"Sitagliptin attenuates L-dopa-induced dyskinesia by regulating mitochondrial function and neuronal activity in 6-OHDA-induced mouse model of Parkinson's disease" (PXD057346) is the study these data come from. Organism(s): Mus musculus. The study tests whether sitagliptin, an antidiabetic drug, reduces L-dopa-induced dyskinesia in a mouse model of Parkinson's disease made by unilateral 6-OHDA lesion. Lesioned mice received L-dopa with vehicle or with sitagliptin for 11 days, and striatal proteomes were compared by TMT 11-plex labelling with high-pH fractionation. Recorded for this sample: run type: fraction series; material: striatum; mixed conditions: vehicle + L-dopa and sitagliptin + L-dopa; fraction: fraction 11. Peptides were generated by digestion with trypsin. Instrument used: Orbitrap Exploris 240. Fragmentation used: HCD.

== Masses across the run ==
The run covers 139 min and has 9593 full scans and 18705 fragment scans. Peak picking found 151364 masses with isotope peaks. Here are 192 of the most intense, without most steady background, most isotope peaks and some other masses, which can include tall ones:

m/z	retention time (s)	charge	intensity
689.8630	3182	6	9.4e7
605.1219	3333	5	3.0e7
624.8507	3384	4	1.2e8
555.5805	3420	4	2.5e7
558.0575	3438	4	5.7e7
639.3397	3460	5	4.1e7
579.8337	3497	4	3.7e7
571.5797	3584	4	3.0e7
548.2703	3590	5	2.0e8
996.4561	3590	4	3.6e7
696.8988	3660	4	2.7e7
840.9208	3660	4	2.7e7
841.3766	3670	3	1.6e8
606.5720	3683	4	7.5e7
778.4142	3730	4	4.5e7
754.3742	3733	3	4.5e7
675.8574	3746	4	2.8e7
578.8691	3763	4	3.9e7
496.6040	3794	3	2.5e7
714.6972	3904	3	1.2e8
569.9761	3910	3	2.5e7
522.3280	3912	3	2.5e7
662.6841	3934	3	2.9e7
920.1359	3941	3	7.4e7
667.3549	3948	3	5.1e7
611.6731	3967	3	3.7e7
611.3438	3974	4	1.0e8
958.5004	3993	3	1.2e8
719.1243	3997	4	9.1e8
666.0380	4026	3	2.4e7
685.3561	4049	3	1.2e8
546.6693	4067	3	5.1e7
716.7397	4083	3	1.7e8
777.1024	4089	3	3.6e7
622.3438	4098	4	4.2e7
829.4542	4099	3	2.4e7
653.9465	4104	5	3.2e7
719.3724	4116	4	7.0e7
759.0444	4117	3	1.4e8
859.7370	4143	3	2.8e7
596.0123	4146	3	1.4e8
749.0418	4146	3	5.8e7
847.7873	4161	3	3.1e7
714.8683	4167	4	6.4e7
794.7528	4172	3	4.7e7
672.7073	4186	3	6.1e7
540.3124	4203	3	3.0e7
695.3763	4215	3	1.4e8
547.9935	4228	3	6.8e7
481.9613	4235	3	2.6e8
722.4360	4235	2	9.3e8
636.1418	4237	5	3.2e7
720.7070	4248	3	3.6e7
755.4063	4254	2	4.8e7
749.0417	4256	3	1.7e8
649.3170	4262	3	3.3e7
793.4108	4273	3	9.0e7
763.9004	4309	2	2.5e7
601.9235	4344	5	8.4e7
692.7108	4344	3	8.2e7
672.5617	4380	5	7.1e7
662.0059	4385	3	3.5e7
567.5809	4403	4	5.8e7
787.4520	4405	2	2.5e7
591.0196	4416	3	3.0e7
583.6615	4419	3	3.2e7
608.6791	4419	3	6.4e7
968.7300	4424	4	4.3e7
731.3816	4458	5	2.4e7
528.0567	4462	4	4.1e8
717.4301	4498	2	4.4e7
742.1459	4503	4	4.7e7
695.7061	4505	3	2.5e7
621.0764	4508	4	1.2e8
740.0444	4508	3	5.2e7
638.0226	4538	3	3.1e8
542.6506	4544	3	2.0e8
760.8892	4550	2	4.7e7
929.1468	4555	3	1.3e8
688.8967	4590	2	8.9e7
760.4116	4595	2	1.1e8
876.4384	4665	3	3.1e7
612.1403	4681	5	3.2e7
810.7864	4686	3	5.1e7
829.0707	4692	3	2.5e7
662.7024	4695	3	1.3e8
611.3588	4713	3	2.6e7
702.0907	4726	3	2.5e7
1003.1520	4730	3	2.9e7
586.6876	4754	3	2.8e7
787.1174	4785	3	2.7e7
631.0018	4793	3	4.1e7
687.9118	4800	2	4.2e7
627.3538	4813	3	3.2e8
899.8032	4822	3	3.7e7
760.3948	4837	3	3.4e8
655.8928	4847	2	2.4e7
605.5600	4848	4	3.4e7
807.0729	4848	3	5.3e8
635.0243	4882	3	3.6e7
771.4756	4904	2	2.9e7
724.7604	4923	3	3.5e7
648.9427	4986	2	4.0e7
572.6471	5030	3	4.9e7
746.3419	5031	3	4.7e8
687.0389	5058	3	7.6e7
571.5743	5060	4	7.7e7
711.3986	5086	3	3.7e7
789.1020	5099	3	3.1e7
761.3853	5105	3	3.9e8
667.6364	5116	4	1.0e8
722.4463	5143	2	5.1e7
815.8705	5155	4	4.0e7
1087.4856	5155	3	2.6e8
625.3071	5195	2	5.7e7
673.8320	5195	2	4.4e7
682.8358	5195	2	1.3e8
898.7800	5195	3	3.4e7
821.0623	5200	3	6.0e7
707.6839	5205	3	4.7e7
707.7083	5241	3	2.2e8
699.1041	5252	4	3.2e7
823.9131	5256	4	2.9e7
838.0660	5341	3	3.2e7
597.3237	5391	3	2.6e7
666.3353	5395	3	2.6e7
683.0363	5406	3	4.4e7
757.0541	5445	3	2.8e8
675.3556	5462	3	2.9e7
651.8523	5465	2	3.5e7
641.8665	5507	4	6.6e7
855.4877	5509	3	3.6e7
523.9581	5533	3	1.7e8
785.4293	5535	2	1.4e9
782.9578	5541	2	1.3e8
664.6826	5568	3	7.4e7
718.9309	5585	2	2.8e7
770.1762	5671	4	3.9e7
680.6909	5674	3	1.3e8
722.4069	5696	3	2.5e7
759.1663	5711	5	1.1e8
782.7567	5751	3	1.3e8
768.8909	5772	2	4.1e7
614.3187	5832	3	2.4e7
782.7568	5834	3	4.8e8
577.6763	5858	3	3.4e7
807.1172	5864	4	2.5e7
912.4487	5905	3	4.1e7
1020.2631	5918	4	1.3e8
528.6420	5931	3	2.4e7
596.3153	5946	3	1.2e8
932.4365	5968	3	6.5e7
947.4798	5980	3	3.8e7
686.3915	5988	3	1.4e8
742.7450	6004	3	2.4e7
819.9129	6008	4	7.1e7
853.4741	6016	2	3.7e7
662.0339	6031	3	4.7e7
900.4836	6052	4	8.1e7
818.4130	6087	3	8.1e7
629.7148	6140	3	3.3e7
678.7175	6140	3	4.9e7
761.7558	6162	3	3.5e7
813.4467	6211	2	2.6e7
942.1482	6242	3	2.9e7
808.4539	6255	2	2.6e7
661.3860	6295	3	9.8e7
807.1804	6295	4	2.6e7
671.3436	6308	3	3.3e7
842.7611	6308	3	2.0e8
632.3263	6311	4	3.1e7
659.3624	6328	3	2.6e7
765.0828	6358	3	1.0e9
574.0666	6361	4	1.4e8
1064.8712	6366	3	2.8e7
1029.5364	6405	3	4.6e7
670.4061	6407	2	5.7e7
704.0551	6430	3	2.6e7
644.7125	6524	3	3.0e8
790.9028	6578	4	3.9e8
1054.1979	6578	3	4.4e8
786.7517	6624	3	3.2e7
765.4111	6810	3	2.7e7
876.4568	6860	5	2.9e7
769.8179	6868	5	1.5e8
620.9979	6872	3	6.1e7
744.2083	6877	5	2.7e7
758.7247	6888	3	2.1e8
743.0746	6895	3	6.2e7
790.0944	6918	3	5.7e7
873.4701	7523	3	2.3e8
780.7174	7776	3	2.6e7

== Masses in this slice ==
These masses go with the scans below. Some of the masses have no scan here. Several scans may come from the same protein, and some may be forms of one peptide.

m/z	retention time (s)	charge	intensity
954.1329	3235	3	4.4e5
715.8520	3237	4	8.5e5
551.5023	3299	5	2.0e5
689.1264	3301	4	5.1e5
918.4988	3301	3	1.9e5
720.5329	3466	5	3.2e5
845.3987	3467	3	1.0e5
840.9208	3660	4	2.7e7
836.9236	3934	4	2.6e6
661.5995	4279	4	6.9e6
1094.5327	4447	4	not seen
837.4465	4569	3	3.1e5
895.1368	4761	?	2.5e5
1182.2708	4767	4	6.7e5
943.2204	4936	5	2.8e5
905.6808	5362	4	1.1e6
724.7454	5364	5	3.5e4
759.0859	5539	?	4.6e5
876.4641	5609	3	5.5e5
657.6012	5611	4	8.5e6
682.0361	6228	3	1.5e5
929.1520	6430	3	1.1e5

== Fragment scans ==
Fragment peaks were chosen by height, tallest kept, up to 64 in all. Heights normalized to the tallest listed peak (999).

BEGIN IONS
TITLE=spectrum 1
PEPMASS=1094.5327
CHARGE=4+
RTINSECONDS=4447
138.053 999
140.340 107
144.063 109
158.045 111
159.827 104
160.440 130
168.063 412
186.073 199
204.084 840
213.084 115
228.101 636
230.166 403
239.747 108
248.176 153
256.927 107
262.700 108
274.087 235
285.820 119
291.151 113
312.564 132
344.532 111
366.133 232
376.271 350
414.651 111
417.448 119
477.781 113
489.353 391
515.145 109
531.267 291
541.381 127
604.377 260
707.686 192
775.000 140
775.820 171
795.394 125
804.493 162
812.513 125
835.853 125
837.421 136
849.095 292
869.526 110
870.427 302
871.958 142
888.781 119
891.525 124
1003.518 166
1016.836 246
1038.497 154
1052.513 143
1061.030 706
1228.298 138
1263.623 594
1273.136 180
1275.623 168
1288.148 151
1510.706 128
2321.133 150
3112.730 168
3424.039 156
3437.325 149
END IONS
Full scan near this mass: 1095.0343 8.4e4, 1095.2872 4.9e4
Candidates, best first:
  (tmt)-ATTRADTDVDK(tmt)AQSSDLM(ox)LDTSSLDPDC(cam)SSIDIK(tmt) - high, 90%
Protein: DNA-directed RNA polymerase II subunit GRINL1A (Polr2m, Q6P6I6)
Fragment assignments: 1061.03: b16(2+); 1263.62: y9; 230.17: intact tag; 489.35: y2; 376.27: y1; 870.43: b20(3+); 531.27: b8(2+); 604.38: y3; 707.69: b16(3+); 1275.62: b10; 1003.52: b15(2+); 804.49: y5; 1052.51: b16-17(2+); 891.53: y6

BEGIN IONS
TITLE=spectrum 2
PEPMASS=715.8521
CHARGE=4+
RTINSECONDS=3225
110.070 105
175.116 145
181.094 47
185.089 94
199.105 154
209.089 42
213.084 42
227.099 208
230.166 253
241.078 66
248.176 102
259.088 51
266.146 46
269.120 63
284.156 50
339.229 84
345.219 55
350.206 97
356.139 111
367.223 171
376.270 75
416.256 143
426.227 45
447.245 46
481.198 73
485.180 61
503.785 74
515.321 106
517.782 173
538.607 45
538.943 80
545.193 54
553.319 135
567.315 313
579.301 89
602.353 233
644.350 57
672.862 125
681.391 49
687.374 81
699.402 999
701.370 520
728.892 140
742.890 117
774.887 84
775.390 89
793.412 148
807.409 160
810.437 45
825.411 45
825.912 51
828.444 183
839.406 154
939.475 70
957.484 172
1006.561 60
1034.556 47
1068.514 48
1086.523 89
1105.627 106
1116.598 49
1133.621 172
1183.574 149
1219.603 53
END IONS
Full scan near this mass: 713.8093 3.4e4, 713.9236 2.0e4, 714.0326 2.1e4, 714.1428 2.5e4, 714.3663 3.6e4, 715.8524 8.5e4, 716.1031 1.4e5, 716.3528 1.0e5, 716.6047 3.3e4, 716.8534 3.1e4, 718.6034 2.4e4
Candidates, best first:
  (tmt)-HPDRWIVPGGGM(ox)EPEEEPSVAAVR - very high, 99%
Protein: Small ribosomal subunit protein eS10 (Gm49804, A0A3B2W864)
Fragment assignments: 699.40: y7; 701.37: b11(2+); 567.32: b7(2+); 230.17: intact tag; 602.35: y6; 227.10: int EP; 828.44: y8; 517.78: b6(2+); 957.48: y9; 1133.62: b7; 367.22: b1; 199.11: int EP-28; 839.41: b13(2+); 1183.57: y11; 175.12: y1; 416.26: y4; 672.86: b10(2+); 356.14: int EPE; 1105.63: a7; 515.32: y5; 110.07: H immonium; 350.21: y7(2+); 185.09: int PS; 775.39: b12(2+) M+1; 579.30: b3; 1086.52: y10; 774.89: b12(2+); 339.23: a1; 939.48: y9-18; 241.08: int EE-18; 269.12: int PGGG; 485.18: int EPEE; 1006.56: a6; 644.35: b9(2+); 345.22: y3; 545.19: int PGGGM(ox)E; 259.09: int EE; 284.16: int PSV; 681.39: y7-18; 1116.60: b7-17; 1068.51: y10-18; 1034.56: b6; 266.15: int PSV-18; 810.44: y8-18; 426.23: int PSVAA; 209.09: int EP-18; 213.08: int PD

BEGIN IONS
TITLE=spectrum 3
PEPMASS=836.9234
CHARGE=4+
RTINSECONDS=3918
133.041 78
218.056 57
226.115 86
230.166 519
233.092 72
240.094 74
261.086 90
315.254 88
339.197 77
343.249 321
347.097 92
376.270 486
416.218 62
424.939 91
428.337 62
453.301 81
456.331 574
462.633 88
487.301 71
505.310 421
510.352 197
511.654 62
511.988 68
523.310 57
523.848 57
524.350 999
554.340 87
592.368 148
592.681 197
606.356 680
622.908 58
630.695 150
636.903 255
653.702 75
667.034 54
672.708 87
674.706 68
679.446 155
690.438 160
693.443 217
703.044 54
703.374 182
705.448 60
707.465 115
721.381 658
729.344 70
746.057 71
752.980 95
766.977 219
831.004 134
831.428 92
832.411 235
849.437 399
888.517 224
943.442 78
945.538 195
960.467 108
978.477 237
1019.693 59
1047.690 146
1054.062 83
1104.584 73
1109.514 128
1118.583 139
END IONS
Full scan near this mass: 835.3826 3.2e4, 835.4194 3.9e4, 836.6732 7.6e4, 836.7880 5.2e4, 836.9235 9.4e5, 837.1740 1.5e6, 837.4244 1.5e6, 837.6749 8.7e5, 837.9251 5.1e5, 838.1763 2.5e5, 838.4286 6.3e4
Candidates, best first:
  (tmt)-LLPHK(tmt)PQLFQDNC(cam)GEMEQDTEK(tmt) - very high, 99%
Protein: Endonuclease domain-containing 1 protein (Endod1, Q8C522)
Fragment assignments: 524.35: b5(2+); 606.36: y3; 721.38: y4; 456.33: b2; 230.17: intact tag; 376.27: y1; 505.31: y2; 849.44: y5; 343.25: b1; 636.90: b7(2+); 978.48: y6; 832.41: y5-17; 888.52: b11(2+); 766.98: b9(2+); 693.44: b8(2+); 592.68: b11(3+); 945.54: b12(2+); 703.37: y4-18; 690.44: b4; 630.70: b12(3+); 592.37: int PHK(tmt); 1047.69: b5; 1118.58: b15(2+); 831.00: b10(2+); 1109.51: y7; 960.47: y6-18; 347.10: int C(cam)GE; 831.43: y5-18; 424.94: b7(3+); 261.09: int EM; 462.63: b8(3+); 315.25: a1; 554.34: b10(3+); 226.12: int PQ; 1054.06: b14(2+); 133.04: C(cam) immonium; 339.20: int PQL; 233.09: int EM-28; 487.30: y2-18; 746.06: b15(3+); 729.34: int PQLFQD; 511.99: b9(3+) M+1; 416.22: y5-18(2+); 428.34: a2; 511.65: b9(3+); 705.45: int LPHK(tmt); 1019.69: a5; 218.06: int C(cam)G; 703.04: b14(3+)

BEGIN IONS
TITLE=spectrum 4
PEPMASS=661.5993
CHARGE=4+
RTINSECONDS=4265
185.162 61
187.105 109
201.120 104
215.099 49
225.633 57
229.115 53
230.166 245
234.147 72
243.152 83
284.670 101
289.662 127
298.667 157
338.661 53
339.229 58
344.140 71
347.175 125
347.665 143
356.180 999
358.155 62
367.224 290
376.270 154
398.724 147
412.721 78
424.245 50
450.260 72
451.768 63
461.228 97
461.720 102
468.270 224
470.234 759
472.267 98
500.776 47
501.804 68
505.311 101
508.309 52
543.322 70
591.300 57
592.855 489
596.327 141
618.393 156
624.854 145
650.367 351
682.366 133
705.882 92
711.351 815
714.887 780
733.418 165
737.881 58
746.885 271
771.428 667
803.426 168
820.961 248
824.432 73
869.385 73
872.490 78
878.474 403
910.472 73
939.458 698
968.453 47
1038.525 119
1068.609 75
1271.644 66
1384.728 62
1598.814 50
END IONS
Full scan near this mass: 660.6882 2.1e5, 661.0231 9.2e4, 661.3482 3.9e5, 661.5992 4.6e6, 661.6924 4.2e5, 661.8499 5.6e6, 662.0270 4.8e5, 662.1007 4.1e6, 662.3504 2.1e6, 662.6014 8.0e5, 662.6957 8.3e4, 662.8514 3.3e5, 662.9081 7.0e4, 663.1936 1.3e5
Candidates, best first:
  (tmt)-HTQDIDVIEDVM(ox)LRDLEK(tmt) - very high, 99%
Protein: Endonuclease domain-containing 1 protein (Endod1, Q8C522)
Fragment assignments: 356.18: b4(2+); 711.35: b4; 714.89: y10-64(2+); 470.23: b6(2+); 939.46: b6; 771.43: y11-64(2+); 592.86: y8-64(2+); 878.47: y13-64(2+); 650.37: y9-64(2+); 367.22: b1; 746.89: y10(2+); 230.17: intact tag; 468.27: b2; 803.43: y11(2+); 733.42: y4; 298.67: b3(2+); 618.39: y3; 376.27: y1; 624.85: y8(2+); 347.67: b4-17(2+); 596.33: b3; 682.37: y9(2+); 289.66: b3-18(2+); 347.18: b4-18(2+); 1038.53: b7; 187.11: int DV-28; 201.12: int DI-28; 461.72: b6-17(2+); 505.31: y2; 461.23: b6-18(2+); 872.49: y5-17; 412.72: b5(2+); 910.47: y13(2+); 824.43: b5; 450.26: b2-18; 344.14: int DID; 501.80: y6(2+); 358.16: int IED; 339.23: a1; 737.88: y10-18(2+); 225.63: b2-18(2+); 229.12: int DI; 215.10: int DV

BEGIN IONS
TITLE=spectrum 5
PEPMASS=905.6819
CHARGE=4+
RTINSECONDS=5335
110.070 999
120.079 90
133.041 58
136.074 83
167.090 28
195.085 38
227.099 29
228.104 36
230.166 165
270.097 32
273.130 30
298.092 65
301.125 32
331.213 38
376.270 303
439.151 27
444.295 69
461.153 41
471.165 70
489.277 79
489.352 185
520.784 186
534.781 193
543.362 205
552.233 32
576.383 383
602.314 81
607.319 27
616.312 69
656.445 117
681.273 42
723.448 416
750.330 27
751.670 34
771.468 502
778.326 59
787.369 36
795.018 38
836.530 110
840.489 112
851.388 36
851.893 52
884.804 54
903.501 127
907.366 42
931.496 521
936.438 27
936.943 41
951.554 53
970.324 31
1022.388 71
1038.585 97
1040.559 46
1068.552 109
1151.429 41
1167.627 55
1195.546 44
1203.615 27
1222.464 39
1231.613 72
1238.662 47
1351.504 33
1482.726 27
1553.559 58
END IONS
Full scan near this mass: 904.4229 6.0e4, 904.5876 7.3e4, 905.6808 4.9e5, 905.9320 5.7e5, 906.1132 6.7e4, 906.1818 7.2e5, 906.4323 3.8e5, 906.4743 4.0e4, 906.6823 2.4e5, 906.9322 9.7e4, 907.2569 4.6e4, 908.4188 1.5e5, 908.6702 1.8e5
Candidates, best first:
  (tmt)-TLVLDC(cam)HYPEDEIGHEDEAESDIFSIK(tmt) - very high, 99%
Protein: Complement component 1 Q subcomponent-binding protein, mitochondrial (C1qbp, O35658)
Fragment assignments: 110.07: H immonium; 931.50: b6; 771.47: b5; 723.45: y4; 576.38: y3; 376.27: y1; 543.36: b3; 534.78: b7(2+); 489.35: y2; 230.17: intact tag; 903.50: a6; 656.45: b4; 836.53: y5; 1068.55: b7; 1038.59: y7; 120.08: F immonium; 136.07: Y immonium; 1231.61: b8; 471.17: int PEDE; 616.31: b8(2+); 444.30: b2; 298.09: int C(cam)H; 133.04: C(cam) immonium; 1167.63: y8; 951.55: y6; 851.89: b12(2+) M+1; 1238.66: y9; 1040.56: a7; 936.94: b14(2+) M+1; 461.15: int C(cam)HY; 331.21: b1; 195.09: int GH; 851.39: b12(2+); 751.67: b17(3+); 301.13: int HY; 270.10: int C(cam)H-28; 273.13: int HY-28; 227.10: int PE; 167.09: int GH-28; 1203.62: a8; 936.44: b14(2+); 439.15: int GHED; 1482.73: y11

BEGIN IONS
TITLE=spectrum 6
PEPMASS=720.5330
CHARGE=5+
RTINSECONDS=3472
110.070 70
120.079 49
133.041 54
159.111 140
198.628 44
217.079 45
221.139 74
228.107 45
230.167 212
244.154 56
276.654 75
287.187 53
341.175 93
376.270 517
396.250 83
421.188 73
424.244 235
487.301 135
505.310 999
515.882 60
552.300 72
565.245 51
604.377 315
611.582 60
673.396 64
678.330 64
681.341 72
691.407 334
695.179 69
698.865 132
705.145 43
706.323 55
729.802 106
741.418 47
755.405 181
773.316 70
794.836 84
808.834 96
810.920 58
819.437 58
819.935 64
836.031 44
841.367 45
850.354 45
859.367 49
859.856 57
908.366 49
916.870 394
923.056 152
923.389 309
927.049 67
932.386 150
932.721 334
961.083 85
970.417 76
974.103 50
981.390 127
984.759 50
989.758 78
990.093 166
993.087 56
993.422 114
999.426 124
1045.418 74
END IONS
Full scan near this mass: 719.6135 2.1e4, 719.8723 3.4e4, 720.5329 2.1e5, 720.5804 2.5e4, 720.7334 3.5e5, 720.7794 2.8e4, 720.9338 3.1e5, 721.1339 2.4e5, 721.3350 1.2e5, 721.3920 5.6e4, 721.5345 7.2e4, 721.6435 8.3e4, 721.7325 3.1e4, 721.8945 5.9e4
Candidates, best first:
  (tmt)-GHQEC(cam)WC(cam)RDSATDEQLFRC(cam)ELSVEK(tmt) - very high, 99%
Protein: Geranylgeranyl transferase type-2 subunit alpha (Rabggta, Q9JHK4)
Fragment assignments: 505.31: y2; 376.27: y1; 916.87: b13(2+); 691.41: y4; 932.72: b20(3+) M+1; 604.38: y3; 424.24: b2; 230.17: intact tag; 755.41: y10(2+); 932.39: b20(3+); 487.30: y2-18; 698.87: y9(2+); 981.39: b14(2+); 729.80: b9(2+); 808.83: b11(2+); 341.18: b4(2+); 396.25: a2; 276.65: b3(2+); 1045.42: b15(2+); 421.19: b5(2+); 552.30: b3; 681.34: b4; 773.32: b10(2+); 110.07: H immonium; 673.40: y4-18; 819.94: y11(2+) M+1; 611.58: b13(3+); 515.88: b10(3+); 810.92: y11-17(2+); 819.44: y11(2+); 244.15: y2-18(2+); 133.04: C(cam) immonium; 287.19: b1; 908.37: b13-17(2+); 120.08: F immonium; 850.35: b12-18(2+); 841.37: b5; 217.08: int TD; 836.03: b18(3+)

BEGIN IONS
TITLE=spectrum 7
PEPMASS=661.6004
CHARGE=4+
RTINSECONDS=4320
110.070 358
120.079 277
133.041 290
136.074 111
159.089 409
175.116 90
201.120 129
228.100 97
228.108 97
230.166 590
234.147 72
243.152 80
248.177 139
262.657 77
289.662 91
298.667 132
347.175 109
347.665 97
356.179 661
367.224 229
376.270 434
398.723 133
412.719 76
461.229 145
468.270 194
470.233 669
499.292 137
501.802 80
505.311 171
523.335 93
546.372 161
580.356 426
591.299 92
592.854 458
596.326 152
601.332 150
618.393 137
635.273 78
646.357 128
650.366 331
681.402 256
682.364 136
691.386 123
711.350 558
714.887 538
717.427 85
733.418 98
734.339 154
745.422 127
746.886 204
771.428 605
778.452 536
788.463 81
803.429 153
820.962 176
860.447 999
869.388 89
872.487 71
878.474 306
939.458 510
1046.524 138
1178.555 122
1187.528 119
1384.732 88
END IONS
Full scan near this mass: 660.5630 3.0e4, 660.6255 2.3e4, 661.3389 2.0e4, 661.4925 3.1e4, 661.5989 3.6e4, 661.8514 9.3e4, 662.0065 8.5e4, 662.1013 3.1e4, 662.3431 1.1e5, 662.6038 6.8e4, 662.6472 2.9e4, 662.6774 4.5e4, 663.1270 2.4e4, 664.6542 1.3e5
The same precursor as scan 4. Recurring here: that scan's y1, y2, y3, y4, y6(2+), y9(2+), y10(2+) and y11(2+).
Candidates, best first:
  (tmt)-HTQDIDVIEDVM(ox)LRDLEK(tmt) - very high, 99%
Protein: Endonuclease domain-containing 1 protein (Endod1, Q8C522)
Fragment assignments: 470.23: b6(2+); 356.18: b4(2+); 771.43: y11-64(2+); 230.17: intact tag; 711.35: b4; 714.89: y10-64(2+); 939.46: b6; 376.27: y1; 110.07: H immonium; 650.37: y9-64(2+); 367.22: b1; 746.89: y10(2+); 468.27: b2; 505.31: y2; 803.43: y11(2+); 596.33: b3; 461.23: b6-18(2+); 618.39: y3; 682.36: y9(2+); 298.67: b3(2+); 347.18: b4-18(2+); 733.42: y4; 347.67: b4-17(2+); 289.66: b3-18(2+); 501.80: y6(2+); 412.72: b5(2+); 872.49: y5-17

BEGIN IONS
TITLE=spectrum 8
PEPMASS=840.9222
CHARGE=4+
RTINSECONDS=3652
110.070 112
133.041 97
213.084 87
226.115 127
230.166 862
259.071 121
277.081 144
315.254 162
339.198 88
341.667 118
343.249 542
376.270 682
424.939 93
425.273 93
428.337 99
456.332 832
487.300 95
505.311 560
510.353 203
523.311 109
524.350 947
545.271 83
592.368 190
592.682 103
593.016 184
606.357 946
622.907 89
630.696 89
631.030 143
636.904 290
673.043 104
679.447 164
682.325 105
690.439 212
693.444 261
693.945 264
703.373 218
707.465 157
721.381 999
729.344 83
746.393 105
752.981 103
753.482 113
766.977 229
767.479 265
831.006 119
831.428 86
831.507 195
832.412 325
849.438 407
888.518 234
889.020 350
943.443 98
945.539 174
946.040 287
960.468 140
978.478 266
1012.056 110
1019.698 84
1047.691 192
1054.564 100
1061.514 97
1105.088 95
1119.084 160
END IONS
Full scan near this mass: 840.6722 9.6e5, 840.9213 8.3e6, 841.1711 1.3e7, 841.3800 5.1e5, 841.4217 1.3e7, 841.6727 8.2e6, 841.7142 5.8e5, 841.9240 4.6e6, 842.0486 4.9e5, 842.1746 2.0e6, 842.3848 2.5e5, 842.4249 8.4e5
Compared with scan 3, the neutral mass is about 16.00 Da heavier. Shared peaks include that scan's b12(2+), b12(3+), y1, y2, y3, y4, y5 and y6.
Candidates, best first:
  (tmt)-LLPHK(tmt)PQLFQDNC(cam)GEM(ox)EQDTEK(tmt) - very high, 99%
Protein: Endonuclease domain-containing 1 protein (Endod1, Q8C522)
Fragment assignments: 721.38: y4; 524.35: b5(2+); 606.36: y3; 230.17: intact tag; 456.33: b2; 376.27: y1; 505.31: y2; 343.25: b1; 849.44: y5; 889.02: b11(2+) M+1; 832.41: y5-17; 636.90: b7(2+); 946.04: b12(2+) M+1; 978.48: y6; 767.48: b9(2+) M+1; 693.95: b8(2+) M+1; 693.44: b8(2+); 888.52: b11(2+); 766.98: b9(2+); 703.37: y4-18; 690.44: b4; 831.51: b10(2+) M+1; 1047.69: b5; 592.37: int PHK(tmt); 593.02: b11(3+) M+1; 945.54: b12(2+); 315.25: a1; 277.08: int EM(ox); 631.03: b12(3+) M+1; 960.47: y6-18; 226.12: int PQ; 259.07: int EM(ox)-18; 831.01: b10(2+); 110.07: H immonium; 592.68: b11(3+); 428.34: a2; 1061.51: y7-64; 133.04: C(cam) immonium; 487.30: y2-18; 425.27: b7(3+) M+1; 424.94: b7(3+); 630.70: b12(3+); 339.20: int PQL; 831.43: y5-18; 1019.70: a5; 729.34: int PQLFQD

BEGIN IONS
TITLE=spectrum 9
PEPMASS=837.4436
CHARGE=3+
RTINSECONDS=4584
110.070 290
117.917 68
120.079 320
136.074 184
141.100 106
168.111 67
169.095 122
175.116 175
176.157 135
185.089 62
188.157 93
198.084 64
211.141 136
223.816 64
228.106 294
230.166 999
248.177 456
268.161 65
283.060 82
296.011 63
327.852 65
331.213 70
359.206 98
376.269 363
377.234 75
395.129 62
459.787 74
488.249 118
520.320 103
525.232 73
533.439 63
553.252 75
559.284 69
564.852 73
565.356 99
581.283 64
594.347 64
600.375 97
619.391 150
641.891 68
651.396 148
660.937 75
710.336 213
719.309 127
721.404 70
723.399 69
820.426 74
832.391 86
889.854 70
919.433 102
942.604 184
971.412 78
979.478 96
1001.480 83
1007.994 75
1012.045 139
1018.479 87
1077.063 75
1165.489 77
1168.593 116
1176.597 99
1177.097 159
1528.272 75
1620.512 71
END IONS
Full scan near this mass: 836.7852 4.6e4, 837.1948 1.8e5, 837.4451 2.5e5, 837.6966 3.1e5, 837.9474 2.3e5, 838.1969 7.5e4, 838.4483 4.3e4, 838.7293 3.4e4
Candidates, best first:
  (tmt)-EEAC(cam)LSVC(cam)FSRPLIVGSK(tmt) - very high, 99%
Protein: Geranylgeranyl transferase type-2 subunit alpha (Rabggta, Q9JHK4)
Fragment assignments: 230.17: intact tag; 376.27: y1; 120.08: F immonium; 942.60: y7; 619.39: y4; 1012.05: y16(2+); 719.31: b4; 488.25: b2; 520.32: y3; 919.43: b6; 359.21: b1; 1018.48: b7; 832.39: b5; 331.21: a1; 559.28: b3; 395.13: int C(cam)FS

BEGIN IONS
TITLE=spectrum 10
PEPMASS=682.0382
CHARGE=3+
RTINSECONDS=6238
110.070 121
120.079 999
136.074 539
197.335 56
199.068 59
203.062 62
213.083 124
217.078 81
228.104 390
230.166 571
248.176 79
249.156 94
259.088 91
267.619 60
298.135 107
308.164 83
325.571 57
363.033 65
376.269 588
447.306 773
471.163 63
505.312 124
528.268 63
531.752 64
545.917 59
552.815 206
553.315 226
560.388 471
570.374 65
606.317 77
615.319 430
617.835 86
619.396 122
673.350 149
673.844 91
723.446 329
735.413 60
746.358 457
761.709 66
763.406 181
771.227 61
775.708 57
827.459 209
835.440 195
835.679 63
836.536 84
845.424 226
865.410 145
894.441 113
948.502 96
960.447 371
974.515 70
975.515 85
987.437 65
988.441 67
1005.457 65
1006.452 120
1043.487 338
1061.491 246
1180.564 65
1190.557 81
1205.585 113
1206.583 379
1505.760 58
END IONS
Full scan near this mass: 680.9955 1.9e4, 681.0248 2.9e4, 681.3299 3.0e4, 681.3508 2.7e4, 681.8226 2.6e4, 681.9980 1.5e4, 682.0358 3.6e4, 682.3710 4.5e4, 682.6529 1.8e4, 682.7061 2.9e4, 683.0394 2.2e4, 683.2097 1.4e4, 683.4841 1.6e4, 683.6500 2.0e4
Candidates, best first:
  (tmt)-QQEMVDTFLYLAK(tmt) - very high, 99%
Protein: Tetratricopeptide repeat protein 8 (Ttc8, Q8VD72)
Fragment assignments: 120.08: F immonium; 447.31: y2; 376.27: y1; 230.17: intact tag; 136.07: Y immonium; 560.39: y3; 746.36: b4; 615.32: b3; 960.45: b6; 1043.49: b7-18; 723.45: y4; 1061.49: b7; 845.42: b5; 836.54: y5; 1190.56: b8-18; 217.08: int DT; 199.07: int DT-18

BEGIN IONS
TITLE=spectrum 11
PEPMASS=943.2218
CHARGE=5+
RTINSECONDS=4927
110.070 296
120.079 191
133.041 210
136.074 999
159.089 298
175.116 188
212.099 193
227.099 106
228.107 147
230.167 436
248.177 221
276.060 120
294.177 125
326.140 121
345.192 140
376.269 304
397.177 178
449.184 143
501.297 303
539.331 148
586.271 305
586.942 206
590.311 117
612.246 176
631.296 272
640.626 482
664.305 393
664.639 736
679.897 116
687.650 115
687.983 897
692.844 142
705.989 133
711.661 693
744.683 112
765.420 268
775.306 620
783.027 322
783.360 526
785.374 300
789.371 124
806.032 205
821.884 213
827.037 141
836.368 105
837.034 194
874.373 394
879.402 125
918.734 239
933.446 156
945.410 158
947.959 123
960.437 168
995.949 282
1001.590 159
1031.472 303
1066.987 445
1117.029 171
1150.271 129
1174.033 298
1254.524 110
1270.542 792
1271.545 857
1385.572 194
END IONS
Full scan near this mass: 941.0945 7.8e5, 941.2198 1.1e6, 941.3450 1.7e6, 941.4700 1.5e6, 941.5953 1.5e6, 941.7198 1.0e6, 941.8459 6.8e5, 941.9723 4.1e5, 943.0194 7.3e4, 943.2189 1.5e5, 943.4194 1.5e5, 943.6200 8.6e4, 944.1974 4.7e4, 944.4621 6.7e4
Candidates, best first:
  (tmt)-DEGNNHMK(tmt)EENYAAAVDC(cam)YTQAIELDPNNAVYYC(cam)NR picked at isotope +2 - very high, 98%
Protein: Small glutamine-rich tetratricopeptide repeat-containing protein beta (Sgtb, Q8VD33)
Fragment assignments: 136.07: Y immonium; 687.98: b14(3+); 1271.55: y10 M+1; 1270.54: y10; 664.64: b13(3+) M+1; 711.66: b15(3+); 775.31: y5; 783.36: b17(3+) M+1; 640.63: b12(3+); 1066.99: b15(2+); 230.17: intact tag; 874.37: y6; 664.31: b13(3+); 783.03: b17(3+); 586.27: b11(3+); 1031.47: b14(2+); 1174.03: b17(2+); 110.07: H immonium; 995.95: b13(2+); 821.88: b10(2+); 133.04: C(cam) immonium; 1385.57: y11; 212.10: int PN; 175.12: y1; 397.18: int PNNA; 612.25: y4; 960.44: b12(2+); 945.41: y7; 449.18: y3; 692.84: b8(2+); 345.19: b1; 326.14: int PNN; 276.06: int DC(cam); 744.68: b16(3+); 836.37: b18(3+)

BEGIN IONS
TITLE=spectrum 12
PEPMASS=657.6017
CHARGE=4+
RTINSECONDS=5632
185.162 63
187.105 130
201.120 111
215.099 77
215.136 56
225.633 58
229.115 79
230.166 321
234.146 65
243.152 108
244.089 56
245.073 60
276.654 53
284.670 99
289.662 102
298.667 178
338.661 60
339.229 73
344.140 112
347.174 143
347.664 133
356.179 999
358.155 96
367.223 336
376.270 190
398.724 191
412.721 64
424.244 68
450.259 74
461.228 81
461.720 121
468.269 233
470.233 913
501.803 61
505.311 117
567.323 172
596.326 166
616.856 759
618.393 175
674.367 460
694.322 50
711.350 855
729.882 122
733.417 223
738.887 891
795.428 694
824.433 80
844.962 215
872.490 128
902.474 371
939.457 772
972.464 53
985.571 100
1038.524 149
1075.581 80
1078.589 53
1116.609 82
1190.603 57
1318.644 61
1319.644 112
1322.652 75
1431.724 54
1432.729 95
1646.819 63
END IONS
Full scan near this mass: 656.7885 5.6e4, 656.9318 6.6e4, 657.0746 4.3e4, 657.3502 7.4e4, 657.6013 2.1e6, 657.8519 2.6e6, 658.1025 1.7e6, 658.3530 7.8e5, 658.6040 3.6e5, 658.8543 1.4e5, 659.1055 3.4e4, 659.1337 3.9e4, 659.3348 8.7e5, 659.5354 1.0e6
Relative to scan 4, this peptide measures about 15.99 Da lighter. Shared peaks include scan 4's b6, b6(2+), b7, y1, y2, y3, y4 and y6(2+). Moved by the same mass, divided by the ion's charge: scan 4's y8(2+) to 616.86, y9(2+) to 674.37, y10(2+) to 738.89, y11(2+) to 795.43, y13(2+) to 902.47.
Candidates, best first:
  (tmt)-HTQDIDVIEDVMLRDLEK(tmt) - very high, 99%
Protein: Endonuclease domain-containing 1 protein (Endod1, Q8C522)
Fragment assignments: 356.18: b4(2+); 470.23: b6(2+); 738.89: y10(2+); 711.35: b4; 939.46: b6; 616.86: y8(2+); 795.43: y11(2+); 674.37: y9(2+); 902.47: y13(2+); 367.22: b1; 230.17: intact tag; 468.27: b2; 733.42: y4; 844.96: y12(2+); 376.27: y1; 298.67: b3(2+); 618.39: y3; 567.32: y7(2+); 596.33: b3; 1038.52: b7; 347.17: b4-18(2+); 347.66: b4-17(2+); 187.11: int DV-28; 872.49: y5-17; 729.88: y10-18(2+); 461.72: b6-17(2+); 505.31: y2; 344.14: int DID; 201.12: int DI-28; 289.66: b3-18(2+); 985.57: y6-17; 358.16: int IED; 1116.61: y7-17; 461.23: b6-18(2+); 824.43: b5; 229.12: int DI; 215.10: int DV; 450.26: b2-18; 339.23: a1; 412.72: b5(2+); 501.80: y6(2+); 245.07: int ED; 225.63: b2-18(2+); 244.09: int QD; 694.32: b4-17

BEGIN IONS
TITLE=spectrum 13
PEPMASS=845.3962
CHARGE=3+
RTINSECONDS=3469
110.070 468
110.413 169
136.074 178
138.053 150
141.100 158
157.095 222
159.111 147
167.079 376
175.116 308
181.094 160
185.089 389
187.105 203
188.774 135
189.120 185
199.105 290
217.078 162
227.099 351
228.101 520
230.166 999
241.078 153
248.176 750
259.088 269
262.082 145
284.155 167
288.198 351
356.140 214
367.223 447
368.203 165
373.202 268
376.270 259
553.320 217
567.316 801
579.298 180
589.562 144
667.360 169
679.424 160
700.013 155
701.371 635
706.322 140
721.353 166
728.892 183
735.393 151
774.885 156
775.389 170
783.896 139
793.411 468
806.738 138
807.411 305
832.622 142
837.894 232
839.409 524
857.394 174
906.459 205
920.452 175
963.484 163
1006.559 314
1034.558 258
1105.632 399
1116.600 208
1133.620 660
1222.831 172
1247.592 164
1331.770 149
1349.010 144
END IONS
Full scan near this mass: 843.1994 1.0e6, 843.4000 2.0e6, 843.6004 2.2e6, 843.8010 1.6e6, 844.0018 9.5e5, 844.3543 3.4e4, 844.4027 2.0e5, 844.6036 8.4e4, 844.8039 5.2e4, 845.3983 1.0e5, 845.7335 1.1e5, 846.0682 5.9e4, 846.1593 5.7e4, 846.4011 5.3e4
Compared with scan 2, this peptide measures about 326.21 Da lighter. The peaks in common include scan 2's b1, b3, b6, b7, b7(2+), b11(2+), b12(2+) and b13(2+).
Candidates, best first:
  (tmt)-HPDRWIVPGGGM(ox)EPEEEPSVA - high, 90%
Protein: Small ribosomal subunit protein eS10 (Gm49804, A0A3B2W864)
Fragment assignments: 230.17: intact tag; 567.32: b7(2+); 1133.62: b7; 701.37: b11(2+); 839.41: b13(2+); 110.07: H immonium; 367.22: b1; 1105.63: a7; 1006.56: a6; 373.20: y4; 1034.56: b6; 356.14: int EPE; 1116.60: b7-17; 189.12: y2; 579.30: b3; 775.39: b12(2+) M+1; 284.16: int PSV; 368.20: b4(2+); 774.89: b12(2+); 735.39: b4; 262.08: int GGM(ox)

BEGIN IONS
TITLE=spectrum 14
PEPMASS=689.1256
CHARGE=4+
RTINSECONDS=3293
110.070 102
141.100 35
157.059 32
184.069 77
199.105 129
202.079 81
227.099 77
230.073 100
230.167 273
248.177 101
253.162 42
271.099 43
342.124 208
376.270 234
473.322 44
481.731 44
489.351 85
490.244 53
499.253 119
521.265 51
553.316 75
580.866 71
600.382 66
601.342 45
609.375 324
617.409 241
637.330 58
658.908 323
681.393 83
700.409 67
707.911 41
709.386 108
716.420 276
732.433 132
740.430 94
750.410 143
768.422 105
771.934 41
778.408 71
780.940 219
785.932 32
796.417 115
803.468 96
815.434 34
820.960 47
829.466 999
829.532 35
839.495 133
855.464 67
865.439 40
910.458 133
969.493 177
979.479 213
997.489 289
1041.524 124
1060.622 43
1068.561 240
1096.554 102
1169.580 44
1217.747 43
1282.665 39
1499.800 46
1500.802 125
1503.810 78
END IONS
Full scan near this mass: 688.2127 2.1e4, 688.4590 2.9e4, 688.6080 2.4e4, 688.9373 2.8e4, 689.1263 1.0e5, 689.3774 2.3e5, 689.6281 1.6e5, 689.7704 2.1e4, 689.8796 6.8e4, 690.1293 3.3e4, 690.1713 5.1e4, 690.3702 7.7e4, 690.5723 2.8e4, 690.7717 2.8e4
Candidates, best first:
  NDIRPLSNSVPEDVGK(tmt)ADQLK(tmt) - very high, 99%
Protein: Small glutamine-rich tetratricopeptide repeat-containing protein beta (Sgtb, Q8VD33)
Fragment assignments: 829.47: y11(2+); 609.38: y7(2+); 658.91: y8(2+); 997.49: b9; 716.42: y9(2+); 230.17: intact tag; 617.41: y3; 1068.56: a10; 376.27: y1; 780.94: y10(2+); 979.48: b9-18; 342.12: int PED; 969.49: a9; 910.46: b8; 732.43: y4; 199.11: int PE-28; 499.25: b4; 796.42: b7; 709.39: b6; 768.42: a7; 1096.55: b10; 230.07: b2; 803.47: y5; 489.35: y2; 681.39: a6; 202.08: a2; 227.10: int PE; 553.32: y11(3+); 580.87: y6(2+); 778.41: b7-18; 855.46: int PEDVGK(tmt); 600.38: y3-17; 490.24: b9-18(2+); 820.96: y11-17(2+); 601.34: int GK(tmt)AD; 1217.75: y7; 707.91: y9-17(2+); 771.93: y10-18(2+)

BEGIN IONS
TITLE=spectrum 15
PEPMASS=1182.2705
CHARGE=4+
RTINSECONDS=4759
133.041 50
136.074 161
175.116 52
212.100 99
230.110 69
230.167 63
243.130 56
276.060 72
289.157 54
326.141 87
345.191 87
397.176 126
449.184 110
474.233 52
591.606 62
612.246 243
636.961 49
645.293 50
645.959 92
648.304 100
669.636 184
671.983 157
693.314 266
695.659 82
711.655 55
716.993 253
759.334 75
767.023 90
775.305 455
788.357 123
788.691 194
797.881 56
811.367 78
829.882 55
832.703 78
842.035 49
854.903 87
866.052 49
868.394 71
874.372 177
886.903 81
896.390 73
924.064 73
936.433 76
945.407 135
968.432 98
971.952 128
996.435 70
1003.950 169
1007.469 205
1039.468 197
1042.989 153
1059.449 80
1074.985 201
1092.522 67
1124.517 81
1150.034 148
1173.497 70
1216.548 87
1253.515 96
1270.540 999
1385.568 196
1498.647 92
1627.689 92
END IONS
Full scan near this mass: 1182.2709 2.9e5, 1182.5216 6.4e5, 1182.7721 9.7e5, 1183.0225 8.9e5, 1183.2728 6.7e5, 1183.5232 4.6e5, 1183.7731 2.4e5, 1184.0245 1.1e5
Candidates, best first:
  (tmt)-DEGNNHM(ox)K(tmt)EENYAAAVDC(cam)YTQAIELDPNNAVYYC(cam)NR - very high, 99%
Protein: Small glutamine-rich tetratricopeptide repeat-containing protein beta (Sgtb, Q8VD33)
Fragment assignments: 1270.54: y10; 775.31: y5; 693.31: b14(3+); 716.99: b15(3+); 612.25: y4; 1074.99: b15(2+); 1039.47: b14(2+); 1385.57: y11; 788.69: b17(3+) M+1; 669.64: b13(3+); 874.37: y6; 1003.95: b13(2+); 136.07: Y immonium; 945.41: y7; 397.18: int PNNA; 788.36: b17(3+); 449.18: y3; 212.10: int PN; 968.43: b12(2+); 1253.52: y10-17; 645.96: b12(3+); 1627.69: y13; 1498.65: y12; 345.19: b1; 326.14: int PNN; 886.90: b11(2+); 1124.52: b16(2+); 1059.45: y8; 759.33: b5; 896.39: b6; 276.06: int DC(cam); 868.39: a6; 1173.50: y9; 230.11: int TQ; 230.17: intact tag; 591.61: b11(3+); 243.13: int IE; 829.88: b10(2+); 289.16: y2; 474.23: b2; 175.12: y1; 133.04: C(cam) immonium; 645.29: b4

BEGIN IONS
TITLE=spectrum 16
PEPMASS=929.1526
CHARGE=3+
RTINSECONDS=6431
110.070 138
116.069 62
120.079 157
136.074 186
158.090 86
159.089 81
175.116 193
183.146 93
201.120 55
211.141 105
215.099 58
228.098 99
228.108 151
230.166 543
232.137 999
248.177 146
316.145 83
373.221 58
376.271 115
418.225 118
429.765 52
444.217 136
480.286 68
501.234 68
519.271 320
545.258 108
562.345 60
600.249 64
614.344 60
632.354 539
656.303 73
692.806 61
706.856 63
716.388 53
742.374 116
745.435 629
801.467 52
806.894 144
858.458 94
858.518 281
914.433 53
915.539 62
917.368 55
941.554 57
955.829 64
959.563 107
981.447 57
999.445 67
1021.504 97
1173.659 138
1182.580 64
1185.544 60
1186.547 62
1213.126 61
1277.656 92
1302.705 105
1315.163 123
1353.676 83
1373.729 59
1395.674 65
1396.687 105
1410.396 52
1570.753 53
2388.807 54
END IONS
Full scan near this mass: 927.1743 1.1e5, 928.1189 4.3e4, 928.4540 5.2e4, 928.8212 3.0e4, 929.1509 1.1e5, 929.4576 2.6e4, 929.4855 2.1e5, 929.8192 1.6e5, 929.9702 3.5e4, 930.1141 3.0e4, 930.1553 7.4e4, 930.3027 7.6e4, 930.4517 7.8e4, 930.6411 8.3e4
Candidates, best first:
  (tmt)-MGTLLLTVDEAPLSVEWRTPDGR - very high, 99%
Protein: Geranylgeranyl transferase type-2 subunit alpha (Rabggta, Q9JHK4)
Fragment assignments: 232.14: y2; 745.44: b5; 230.17: intact tag; 632.35: b4; 519.27: b3; 858.52: b6; 175.12: y1; 806.89: y14(2+); 1173.66: b9; 444.22: y4; 418.23: b2; 742.37: y13(2+); 545.26: y5; 959.56: b7; 1396.69: y12-17 M+1; 1302.71: b10; 211.14: int PL; 183.15: int PL-28; 1277.66: b21(2+); 158.09: y1-17; 316.15: int TVD; 159.09: W immonium; 999.45: y8-17; 1395.67: y12-17; 706.86: y12(2+); 1186.55: y10-17 M+1; 1213.13: y22(2+); 614.34: b4-18; 1185.54: y10-17; 1373.73: b11; 215.10: int VD; 941.55: b7-18; 201.12: int TV

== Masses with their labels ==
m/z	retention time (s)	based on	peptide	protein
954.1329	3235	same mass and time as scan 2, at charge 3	(tmt)-HPDRWIVPGGGM(ox)EPEEEPSVAAVR	Small ribosomal subunit protein eS10 (A0A3B2W864)
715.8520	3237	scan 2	(tmt)-HPDRWIVPGGGM(ox)EPEEEPSVAAVR	Small ribosomal subunit protein eS10 (A0A3B2W864)
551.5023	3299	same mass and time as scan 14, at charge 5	NDIRPLSNSVPEDVGK(tmt)ADQLK(tmt)	Sgtb
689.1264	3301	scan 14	NDIRPLSNSVPEDVGK(tmt)ADQLK(tmt)	Sgtb
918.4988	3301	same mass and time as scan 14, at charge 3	NDIRPLSNSVPEDVGK(tmt)ADQLK(tmt)	Sgtb
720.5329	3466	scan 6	(tmt)-GHQEC(cam)WC(cam)RDSATDEQLFRC(cam)ELSVEK(tmt)	Rabggta
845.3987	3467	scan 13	(tmt)-HPDRWIVPGGGM(ox)EPEEEPSVA	Small ribosomal subunit protein eS10 (A0A3B2W864)
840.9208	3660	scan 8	(tmt)-LLPHK(tmt)PQLFQDNC(cam)GEM(ox)EQDTEK(tmt)	Endod1
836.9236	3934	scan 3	(tmt)-LLPHK(tmt)PQLFQDNC(cam)GEMEQDTEK(tmt)	Endod1
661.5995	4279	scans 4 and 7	(tmt)-HTQDIDVIEDVM(ox)LRDLEK(tmt)	Endod1
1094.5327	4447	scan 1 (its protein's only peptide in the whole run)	(tmt)-ATTRADTDVDK(tmt)AQSSDLM(ox)LDTSSLDPDC(cam)SSIDIK(tmt)	Polr2m (rests on one peptide)
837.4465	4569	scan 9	(tmt)-EEAC(cam)LSVC(cam)FSRPLIVGSK(tmt)	Rabggta
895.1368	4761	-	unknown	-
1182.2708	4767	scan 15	(tmt)-DEGNNHM(ox)K(tmt)EENYAAAVDC(cam)YTQAIELDPNNAVYYC(cam)NR	Sgtb
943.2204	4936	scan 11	(tmt)-DEGNNHMK(tmt)EENYAAAVDC(cam)YTQAIELDPNNAVYYC(cam)NR picked at isotope +2	Sgtb
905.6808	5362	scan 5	(tmt)-TLVLDC(cam)HYPEDEIGHEDEAESDIFSIK(tmt)	C1qbp
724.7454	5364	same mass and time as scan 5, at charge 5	(tmt)-TLVLDC(cam)HYPEDEIGHEDEAESDIFSIK(tmt)	C1qbp
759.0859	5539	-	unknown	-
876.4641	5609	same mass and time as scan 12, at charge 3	(tmt)-HTQDIDVIEDVMLRDLEK(tmt)	Endod1
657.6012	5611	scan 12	(tmt)-HTQDIDVIEDVMLRDLEK(tmt)	Endod1
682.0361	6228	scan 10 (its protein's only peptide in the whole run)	(tmt)-QQEMVDTFLYLAK(tmt)	Ttc8 (rests on one peptide)
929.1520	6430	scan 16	(tmt)-MGTLLLTVDEAPLSVEWRTPDGR	Rabggta

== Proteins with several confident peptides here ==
- Scans 2 and 13: 2 peptides of Small ribosomal subunit protein eS10 (Gm49804, A0A3B2W864). These scans cover residues 161-184 of its 287 residues.
- Scans 3, 4, 7, 8 and 12: 2 peptides of Endonuclease domain-containing 1 protein (Endod1, Q8C522). These scans cover residues 239-278 of its 501 residues.
- Scans 6, 9 and 16: 3 peptides of Geranylgeranyl transferase type-2 subunit alpha (Rabggta, Q9JHK4). These scans cover residues 253-293 and 336-360 of its 567 residues.
- Scans 11, 14 and 15: 2 peptides of Small glutamine-rich tetratricopeptide repeat-containing protein beta (Sgtb, Q8VD33). These scans cover residues 69-125 of its 304 residues.